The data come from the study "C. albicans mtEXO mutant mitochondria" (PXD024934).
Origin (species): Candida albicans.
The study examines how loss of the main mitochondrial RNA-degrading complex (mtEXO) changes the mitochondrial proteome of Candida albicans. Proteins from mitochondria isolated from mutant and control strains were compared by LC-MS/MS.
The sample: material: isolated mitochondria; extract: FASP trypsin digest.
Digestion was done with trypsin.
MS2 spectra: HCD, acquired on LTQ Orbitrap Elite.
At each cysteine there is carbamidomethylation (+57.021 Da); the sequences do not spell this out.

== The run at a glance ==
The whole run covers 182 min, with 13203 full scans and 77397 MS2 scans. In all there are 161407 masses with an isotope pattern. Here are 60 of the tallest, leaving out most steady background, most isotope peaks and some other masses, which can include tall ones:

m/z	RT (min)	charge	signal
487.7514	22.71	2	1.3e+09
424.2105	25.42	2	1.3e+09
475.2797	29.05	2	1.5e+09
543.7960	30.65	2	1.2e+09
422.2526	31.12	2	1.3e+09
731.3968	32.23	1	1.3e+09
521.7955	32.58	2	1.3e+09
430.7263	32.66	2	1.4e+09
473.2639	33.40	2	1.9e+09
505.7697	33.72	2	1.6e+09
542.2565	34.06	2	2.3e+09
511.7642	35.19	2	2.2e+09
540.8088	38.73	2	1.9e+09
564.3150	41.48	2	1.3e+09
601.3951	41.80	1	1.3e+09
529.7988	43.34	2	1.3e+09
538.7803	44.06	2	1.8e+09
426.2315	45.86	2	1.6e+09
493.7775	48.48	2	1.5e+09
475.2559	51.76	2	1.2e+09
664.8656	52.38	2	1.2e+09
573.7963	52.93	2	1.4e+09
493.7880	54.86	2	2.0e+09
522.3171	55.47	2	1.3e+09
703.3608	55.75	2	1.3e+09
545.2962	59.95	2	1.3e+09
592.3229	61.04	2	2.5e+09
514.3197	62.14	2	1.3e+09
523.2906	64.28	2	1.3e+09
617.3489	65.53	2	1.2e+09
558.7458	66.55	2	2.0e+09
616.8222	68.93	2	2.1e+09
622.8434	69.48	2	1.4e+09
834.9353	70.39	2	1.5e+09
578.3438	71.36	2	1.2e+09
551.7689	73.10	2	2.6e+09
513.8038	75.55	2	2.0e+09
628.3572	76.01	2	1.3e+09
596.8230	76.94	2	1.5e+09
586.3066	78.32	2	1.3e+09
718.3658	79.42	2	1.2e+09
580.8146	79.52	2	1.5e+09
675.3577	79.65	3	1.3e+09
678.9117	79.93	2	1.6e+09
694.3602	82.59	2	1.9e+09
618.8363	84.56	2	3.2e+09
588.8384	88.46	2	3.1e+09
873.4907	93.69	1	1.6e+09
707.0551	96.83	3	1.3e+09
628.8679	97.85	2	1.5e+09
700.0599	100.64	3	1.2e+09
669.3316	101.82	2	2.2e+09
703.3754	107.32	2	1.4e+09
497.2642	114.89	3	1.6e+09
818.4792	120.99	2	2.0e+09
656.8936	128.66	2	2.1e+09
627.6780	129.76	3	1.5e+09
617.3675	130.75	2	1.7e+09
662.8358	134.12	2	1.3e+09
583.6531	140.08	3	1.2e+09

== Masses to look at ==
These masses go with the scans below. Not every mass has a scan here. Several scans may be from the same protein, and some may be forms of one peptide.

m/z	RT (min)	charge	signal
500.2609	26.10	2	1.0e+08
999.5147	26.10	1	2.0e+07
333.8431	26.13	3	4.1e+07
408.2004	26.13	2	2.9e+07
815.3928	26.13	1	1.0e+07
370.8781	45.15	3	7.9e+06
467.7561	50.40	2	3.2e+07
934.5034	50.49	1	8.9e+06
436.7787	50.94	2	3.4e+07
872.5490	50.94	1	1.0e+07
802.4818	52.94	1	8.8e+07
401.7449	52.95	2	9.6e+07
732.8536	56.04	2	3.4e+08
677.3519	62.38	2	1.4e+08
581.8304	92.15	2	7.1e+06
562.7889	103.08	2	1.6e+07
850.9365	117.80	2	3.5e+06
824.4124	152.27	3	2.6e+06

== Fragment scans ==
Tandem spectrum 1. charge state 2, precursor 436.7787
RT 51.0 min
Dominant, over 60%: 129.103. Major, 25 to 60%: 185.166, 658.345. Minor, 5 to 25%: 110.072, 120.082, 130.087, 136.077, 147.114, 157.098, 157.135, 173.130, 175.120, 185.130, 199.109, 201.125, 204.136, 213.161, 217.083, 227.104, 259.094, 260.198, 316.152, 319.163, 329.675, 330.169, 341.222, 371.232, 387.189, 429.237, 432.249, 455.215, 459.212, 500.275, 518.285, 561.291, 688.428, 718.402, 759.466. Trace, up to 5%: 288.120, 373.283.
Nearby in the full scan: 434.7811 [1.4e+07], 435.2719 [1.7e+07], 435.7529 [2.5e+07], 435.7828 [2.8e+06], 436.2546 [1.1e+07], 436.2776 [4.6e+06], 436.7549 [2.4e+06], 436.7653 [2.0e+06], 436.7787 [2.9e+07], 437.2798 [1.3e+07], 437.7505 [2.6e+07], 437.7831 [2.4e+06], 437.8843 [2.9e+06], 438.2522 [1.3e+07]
Annotation:
y1	147.11
y2	260.20
y3	373.28
y7	759.47
b2	201.13
b3	316.15
b4	429.24
b5	500.28
y1-H2O	129.10
y1-NH3	130.09
y7-H2O²⁺	371.23
a2	173.13
int. SDLA	387.19
Peptide call: LSDLAIIK
Confidence: very likely, 85%

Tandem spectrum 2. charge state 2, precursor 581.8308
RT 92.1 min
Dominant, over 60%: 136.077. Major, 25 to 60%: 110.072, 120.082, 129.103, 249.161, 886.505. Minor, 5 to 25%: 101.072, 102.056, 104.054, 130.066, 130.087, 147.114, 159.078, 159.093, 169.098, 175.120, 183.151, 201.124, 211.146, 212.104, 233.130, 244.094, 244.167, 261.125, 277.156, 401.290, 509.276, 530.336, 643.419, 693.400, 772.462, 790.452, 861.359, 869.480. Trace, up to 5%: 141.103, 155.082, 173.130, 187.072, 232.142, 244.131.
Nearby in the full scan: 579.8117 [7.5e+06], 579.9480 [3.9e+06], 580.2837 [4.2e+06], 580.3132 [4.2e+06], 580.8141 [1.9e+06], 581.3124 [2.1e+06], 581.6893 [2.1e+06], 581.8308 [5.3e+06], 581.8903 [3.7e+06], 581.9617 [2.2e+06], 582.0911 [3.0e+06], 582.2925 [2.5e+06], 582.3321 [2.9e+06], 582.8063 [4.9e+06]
Annotation:
y1	175.12
y3	401.29
y4	530.34
y5	643.42
y6	772.46
y7	886.51
b2	277.16
y7-NH3	869.48
a2	249.16
int. NE	244.09
immonium E	102.06
immonium Y	136.08
Peptide call: YINEIEILR
Confidence: near certain, 99%
Protein: PCI domain-containing protein (CAALFM_C100820WA, Q5ABE6)

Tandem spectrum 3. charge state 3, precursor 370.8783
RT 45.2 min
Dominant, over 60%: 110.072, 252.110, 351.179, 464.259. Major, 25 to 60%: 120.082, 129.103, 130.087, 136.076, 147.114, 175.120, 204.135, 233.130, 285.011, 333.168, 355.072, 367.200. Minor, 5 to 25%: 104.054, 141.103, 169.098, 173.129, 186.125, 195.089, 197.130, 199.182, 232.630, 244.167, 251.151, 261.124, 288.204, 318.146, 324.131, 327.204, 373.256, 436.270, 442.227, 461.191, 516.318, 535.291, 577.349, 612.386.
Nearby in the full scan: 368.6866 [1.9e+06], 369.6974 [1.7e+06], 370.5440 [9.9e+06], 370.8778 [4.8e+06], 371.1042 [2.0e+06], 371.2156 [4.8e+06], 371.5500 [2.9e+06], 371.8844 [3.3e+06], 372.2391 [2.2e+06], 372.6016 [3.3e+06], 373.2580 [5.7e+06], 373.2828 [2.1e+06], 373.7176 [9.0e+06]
Annotation: none made
Peptide call: not identified

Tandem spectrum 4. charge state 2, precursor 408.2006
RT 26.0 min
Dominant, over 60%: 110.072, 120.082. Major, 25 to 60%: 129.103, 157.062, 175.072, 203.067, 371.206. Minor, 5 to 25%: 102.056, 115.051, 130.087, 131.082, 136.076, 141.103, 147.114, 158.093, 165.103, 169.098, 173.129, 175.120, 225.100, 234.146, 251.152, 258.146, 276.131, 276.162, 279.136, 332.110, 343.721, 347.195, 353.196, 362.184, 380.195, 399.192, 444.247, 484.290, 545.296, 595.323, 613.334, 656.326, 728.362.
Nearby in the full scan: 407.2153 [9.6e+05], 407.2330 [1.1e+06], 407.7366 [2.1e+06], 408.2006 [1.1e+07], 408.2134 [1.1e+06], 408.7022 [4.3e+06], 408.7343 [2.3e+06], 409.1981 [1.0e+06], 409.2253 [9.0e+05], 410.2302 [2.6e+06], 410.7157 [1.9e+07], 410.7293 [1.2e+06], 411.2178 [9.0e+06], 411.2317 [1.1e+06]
Annotation:
y1	147.11
y2	234.15
y3	371.21
y4	484.29
y5	613.33
y6	728.36
b2	203.07
b3	332.11
y1-H2O	129.10
y1-NH3	130.09
y3-H2O	353.20
y5-H2O	595.32
a2	175.07
p-H2O²⁺	399.19
int. EIH-H2O	362.18
int. EIH	380.20
immonium E	102.06
immonium H	110.07
Peptide call: SDEIHSK
Confidence: near certain, 99%
Protein: Mitochondrial 54S ribosomal protein MRPL1 (CAALFM_C500030WA, A0A1D8PMT8)

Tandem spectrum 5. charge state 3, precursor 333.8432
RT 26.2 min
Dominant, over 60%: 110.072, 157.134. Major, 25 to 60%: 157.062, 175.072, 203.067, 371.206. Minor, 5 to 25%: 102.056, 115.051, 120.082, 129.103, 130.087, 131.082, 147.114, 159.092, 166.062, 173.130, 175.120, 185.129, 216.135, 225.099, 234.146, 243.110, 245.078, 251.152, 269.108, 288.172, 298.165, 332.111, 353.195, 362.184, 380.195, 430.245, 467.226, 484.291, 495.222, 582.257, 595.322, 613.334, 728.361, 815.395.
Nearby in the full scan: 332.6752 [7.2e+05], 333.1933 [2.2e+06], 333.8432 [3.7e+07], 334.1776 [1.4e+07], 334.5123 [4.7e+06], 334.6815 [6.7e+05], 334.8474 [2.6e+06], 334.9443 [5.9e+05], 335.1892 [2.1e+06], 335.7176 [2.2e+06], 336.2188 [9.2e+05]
Relative to scan 4, this peptide measures about 184.12 Da heavier. The two peak together, so the shorter may have broken off the longer in the ion source. Shared peaks include that scan's y1, y2, y3, y4, y5 and y6.
Annotation:
y1	147.11
y2	234.15
y3	371.21
y4	484.29
y5	613.33
y6	728.36
y7	815.40
b2	185.13
y1-H2O	129.10
y1-NH3	130.09
y2-H2O	216.14
y3-H2O	353.20
y5-H2O	595.32
y5-H2O²⁺	298.17
a2	157.13
int. SD-CO	175.07
int. SD	203.07
int. HS	225.10
int. DE	245.08
int. IH	251.15
int. SDE	332.11
int. EIH-H2O	362.18
int. EIH	380.20
int. EIHS	467.23
int. DEIH	495.22
immonium E	102.06
immonium H	110.07
Peptide call: AISDEIHSK
Confidence: near certain, 99%
Protein: Mitochondrial 54S ribosomal protein MRPL1 (CAALFM_C500030WA, A0A1D8PMT8)

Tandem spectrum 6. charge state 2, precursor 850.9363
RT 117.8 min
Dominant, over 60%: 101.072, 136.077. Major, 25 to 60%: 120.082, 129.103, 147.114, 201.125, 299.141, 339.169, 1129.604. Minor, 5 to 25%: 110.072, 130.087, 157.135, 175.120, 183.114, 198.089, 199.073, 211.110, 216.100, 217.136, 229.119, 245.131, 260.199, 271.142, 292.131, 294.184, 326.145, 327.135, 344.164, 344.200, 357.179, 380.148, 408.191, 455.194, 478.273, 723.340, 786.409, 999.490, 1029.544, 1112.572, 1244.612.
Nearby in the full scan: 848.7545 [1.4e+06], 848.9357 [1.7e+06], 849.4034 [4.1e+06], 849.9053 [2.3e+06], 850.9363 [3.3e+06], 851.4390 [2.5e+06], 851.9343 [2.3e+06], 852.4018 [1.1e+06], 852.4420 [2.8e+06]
Annotation:
y1	147.11
y2	294.18
y6	786.41
y9	1129.60
b2	229.12
b3	357.18
y1-H2O	129.10
y1-NH3	130.09
y9-NH3	1112.57
b2-H2O	211.11
b3-H2O	339.17
a2	201.13
int. QS-H2O	198.09
int. QS	216.10
int. PF-CO	217.14
int. PF	245.13
int. PFV	344.20
int. SYE	380.15
int. PFVSYE	723.34
immonium Q	101.07
immonium F	120.08
immonium Y	136.08
Peptide call: EVQSQPFVSYELFK
Confidence: very likely, 90%
Protein: PCI domain-containing protein (CAALFM_C100820WA, Q5ABE6)

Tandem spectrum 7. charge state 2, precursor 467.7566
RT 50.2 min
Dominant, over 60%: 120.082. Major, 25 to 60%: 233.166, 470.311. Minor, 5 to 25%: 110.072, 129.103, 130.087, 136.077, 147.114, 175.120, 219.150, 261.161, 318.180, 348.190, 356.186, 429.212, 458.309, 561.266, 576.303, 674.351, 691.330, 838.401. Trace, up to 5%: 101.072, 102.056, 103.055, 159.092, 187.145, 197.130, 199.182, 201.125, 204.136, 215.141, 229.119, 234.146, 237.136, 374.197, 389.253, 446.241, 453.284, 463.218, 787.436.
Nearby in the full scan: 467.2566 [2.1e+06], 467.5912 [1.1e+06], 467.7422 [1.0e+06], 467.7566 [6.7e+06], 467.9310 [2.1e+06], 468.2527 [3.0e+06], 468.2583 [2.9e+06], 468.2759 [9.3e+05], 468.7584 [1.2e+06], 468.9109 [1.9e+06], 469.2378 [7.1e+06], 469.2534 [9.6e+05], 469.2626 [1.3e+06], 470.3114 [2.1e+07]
Annotation:
y1	147.11
y2	204.14
y3	318.18
y4	446.24
y5	561.27
y6	674.35
y7	787.44
b2	261.16
y1-H2O	129.10
y1-NH3	130.09
y4-NH3	429.21
a2	233.17
int. ID-CO	201.13
int. ID	229.12
immonium Q	101.07
immonium F	120.08
Peptide call: FLIDQNGK
Confidence: near certain, 99%
Protein: Glutathione peroxidase (GPX31, Q59WW7)

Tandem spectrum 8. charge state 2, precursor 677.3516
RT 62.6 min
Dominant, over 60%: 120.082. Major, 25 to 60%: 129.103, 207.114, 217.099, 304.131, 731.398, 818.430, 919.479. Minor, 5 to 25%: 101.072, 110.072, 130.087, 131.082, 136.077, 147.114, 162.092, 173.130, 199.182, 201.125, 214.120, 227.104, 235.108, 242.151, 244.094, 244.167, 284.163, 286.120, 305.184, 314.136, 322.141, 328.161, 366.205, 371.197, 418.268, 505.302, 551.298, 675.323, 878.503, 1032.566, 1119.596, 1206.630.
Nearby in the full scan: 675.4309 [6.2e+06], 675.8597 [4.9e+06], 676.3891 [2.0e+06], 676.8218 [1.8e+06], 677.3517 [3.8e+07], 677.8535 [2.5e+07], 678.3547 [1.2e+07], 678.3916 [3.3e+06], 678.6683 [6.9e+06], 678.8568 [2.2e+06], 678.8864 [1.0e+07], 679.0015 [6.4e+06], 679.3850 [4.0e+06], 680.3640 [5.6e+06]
Annotation:
y1	147.11
y3	305.18
y4	418.27
y5	505.30
y7	731.40
y7²⁺	366.21
y8	818.43
y9	919.48
y10	1032.57
y11	1119.60
y12	1206.63
b2	235.11
b3	322.14
y1-H2O	129.10
y1-NH3	130.09
y11-H2O²⁺	551.30
b2-H2O	217.10
b3-H2O	304.13
a2	207.11
int. SL-CO	173.13
int. SL	201.13
int. PE	227.10
int. SPE	314.14
immonium F	120.08
Peptide call: FSSLTSPESIGTK
Confidence: near certain, 99%
Protein: Glutathione peroxidase (GPX31, Q59WW7)

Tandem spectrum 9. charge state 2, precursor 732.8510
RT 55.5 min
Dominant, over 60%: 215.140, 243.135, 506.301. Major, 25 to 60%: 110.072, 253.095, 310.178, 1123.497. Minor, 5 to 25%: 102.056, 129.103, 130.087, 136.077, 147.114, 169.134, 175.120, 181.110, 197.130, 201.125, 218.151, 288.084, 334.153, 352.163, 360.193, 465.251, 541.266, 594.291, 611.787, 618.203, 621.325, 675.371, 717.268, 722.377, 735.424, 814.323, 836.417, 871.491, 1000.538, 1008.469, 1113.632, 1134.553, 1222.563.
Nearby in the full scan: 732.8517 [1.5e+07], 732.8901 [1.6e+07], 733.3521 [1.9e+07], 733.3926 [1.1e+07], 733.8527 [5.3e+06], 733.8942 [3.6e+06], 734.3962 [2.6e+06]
Annotation:
y1	147.11
y2	310.18
y4	506.30
y5	621.33
y6	722.38
y7	836.42
y9	1008.47
y10	1123.50
y11	1222.56
y11²⁺	611.79
b2	243.14
y1-H2O	129.10
y1-NH3	130.09
a2	215.14
int. PV-CO	169.13
int. PV	197.13
int. N(+0.98)GD	288.08
int. PVY	360.19
immonium E	102.06
immonium Y	136.08
Peptide call: IEVN(+0.98)GDNTDPVYK
Confidence: near certain, 99%
Protein: Glutathione peroxidase (GPX31, Q59WW7)

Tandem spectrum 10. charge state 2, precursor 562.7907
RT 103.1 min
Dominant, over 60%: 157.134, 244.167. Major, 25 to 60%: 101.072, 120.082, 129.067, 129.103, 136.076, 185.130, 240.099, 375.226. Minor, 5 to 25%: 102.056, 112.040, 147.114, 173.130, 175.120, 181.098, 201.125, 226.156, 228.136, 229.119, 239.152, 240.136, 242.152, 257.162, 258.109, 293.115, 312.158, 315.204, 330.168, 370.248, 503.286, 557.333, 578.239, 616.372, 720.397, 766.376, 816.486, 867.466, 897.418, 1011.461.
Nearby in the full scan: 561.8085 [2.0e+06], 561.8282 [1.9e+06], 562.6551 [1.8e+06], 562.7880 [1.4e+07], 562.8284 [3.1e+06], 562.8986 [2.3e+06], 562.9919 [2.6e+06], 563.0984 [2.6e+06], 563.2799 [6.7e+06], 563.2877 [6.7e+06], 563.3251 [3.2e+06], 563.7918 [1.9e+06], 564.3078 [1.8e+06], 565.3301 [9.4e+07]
Annotation:
y1	147.11
y2	244.17
y3	315.20
y5	557.33
y6	720.40
y7	867.47
b2	258.11
y1-H2O	129.10
y2-H2O	226.16
b2-H2O	240.10
a1	102.06
immonium Q	101.07
immonium F	120.08
immonium Y	136.08
Peptide call: (+42.01)-SQFYELAPK
Confidence: very likely, 90%
Protein: Glutathione peroxidase (GPX31, Q59WW7)

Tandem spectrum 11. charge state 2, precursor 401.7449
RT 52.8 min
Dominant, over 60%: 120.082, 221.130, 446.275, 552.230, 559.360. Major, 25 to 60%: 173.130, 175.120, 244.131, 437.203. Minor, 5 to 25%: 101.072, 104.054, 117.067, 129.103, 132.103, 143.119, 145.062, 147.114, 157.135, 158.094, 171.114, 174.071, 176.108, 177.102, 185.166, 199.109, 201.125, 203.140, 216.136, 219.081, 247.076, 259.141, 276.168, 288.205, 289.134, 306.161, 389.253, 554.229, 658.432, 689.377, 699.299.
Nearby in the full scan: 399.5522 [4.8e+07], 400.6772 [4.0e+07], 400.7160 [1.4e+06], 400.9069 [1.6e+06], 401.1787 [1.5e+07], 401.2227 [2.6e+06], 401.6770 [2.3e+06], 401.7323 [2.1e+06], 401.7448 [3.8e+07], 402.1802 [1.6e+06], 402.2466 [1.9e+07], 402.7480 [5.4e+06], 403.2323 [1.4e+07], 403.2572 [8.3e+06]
Annotation:
y1	175.12
y2	276.17
y3	389.25
y4	446.28
y5	559.36
y6	658.43
b2	145.06
b3	244.13
y1-NH3	158.09
y2-NH3	259.14
a2	117.07
a3	216.14
Peptide call: SGVLGLTR
Confidence: very likely, 90%
Also possible: DKLGITR [long shot, 5%]
The evidence is split between these peptides.
Protein: Glutathione peroxidase (GPX31, Q59WW7)

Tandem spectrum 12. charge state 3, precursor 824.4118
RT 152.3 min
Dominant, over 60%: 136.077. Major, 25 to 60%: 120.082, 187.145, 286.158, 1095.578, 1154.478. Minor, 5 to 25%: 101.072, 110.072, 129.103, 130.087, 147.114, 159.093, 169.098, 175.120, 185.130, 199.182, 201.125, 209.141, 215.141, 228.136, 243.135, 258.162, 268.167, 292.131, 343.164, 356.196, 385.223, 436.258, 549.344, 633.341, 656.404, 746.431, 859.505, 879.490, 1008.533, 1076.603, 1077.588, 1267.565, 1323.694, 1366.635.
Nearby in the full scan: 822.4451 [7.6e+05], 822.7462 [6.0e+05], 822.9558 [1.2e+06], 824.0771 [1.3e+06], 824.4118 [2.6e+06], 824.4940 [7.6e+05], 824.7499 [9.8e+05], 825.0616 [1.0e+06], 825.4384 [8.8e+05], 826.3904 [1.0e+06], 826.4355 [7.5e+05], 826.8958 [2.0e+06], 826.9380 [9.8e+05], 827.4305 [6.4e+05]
Annotation:
y1	147.11
y5	633.34
y6	746.43
y7	859.51
b2	215.14
y1-H2O	129.10
y1-NH3	130.09
a2	187.15
int. INQ	356.20
immonium Q	101.07
immonium H	110.07
immonium F	120.08
immonium Y	136.08
Peptide call: TIIDHDFNNSYYQIINQLMK picked at isotope +1
Confidence: very likely, 85%
Protein: PCI domain-containing protein (CAALFM_C100820WA, Q5ABE6)

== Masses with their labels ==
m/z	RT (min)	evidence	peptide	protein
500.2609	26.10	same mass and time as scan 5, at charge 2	AISDEIHSK	Mitochondrial 54S ribosomal protein MRPL1 (A0A1D8PMT8)
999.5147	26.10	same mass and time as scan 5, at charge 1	AISDEIHSK	Mitochondrial 54S ribosomal protein MRPL1 (A0A1D8PMT8)
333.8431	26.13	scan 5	AISDEIHSK	Mitochondrial 54S ribosomal protein MRPL1 (A0A1D8PMT8)
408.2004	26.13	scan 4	SDEIHSK	Mitochondrial 54S ribosomal protein MRPL1 (A0A1D8PMT8)
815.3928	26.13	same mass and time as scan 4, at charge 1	SDEIHSK	Mitochondrial 54S ribosomal protein MRPL1 (A0A1D8PMT8)
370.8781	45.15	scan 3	not assigned	-
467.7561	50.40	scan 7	FLIDQNGK	GPX31
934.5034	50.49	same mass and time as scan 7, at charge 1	FLIDQNGK	GPX31
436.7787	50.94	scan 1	LSDLAIIK	-
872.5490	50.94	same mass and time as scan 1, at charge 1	LSDLAIIK	-
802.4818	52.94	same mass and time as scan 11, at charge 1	SGVLGLTR	GPX31
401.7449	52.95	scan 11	SGVLGLTR	GPX31
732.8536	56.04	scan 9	IEVN(+0.98)GDNTDPVYK	GPX31
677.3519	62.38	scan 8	FSSLTSPESIGTK	GPX31
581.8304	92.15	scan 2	YINEIEILR	PCI domain-containing protein (Q5ABE6)
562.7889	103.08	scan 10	(+42.01)-SQFYELAPK	GPX31
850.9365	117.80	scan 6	EVQSQPFVSYELFK	PCI domain-containing protein (Q5ABE6)
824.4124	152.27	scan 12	TIIDHDFNNSYYQIINQLMK picked at isotope +1	PCI domain-containing protein (Q5ABE6)

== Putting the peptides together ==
- Scans 2, 6 and 12: 3 peptides of PCI domain-containing protein (CAALFM_C100820WA, Q5ABE6). These scans cover residues 197-239 of its 348 residues.
- Scans 4 and 5: 2 peptides of Mitochondrial 54S ribosomal protein MRPL1 (CAALFM_C500030WA, A0A1D8PMT8). These scans cover residues 232-240 of its 269 residues.
- Scans 7, 8, 9, 10 and 11: 5 peptides of Glutathione peroxidase (GPX31, Q59WW7). These scans cover residues 2-10, 96-108, 115-122, 130-137 and 142-154 of its 161 residues.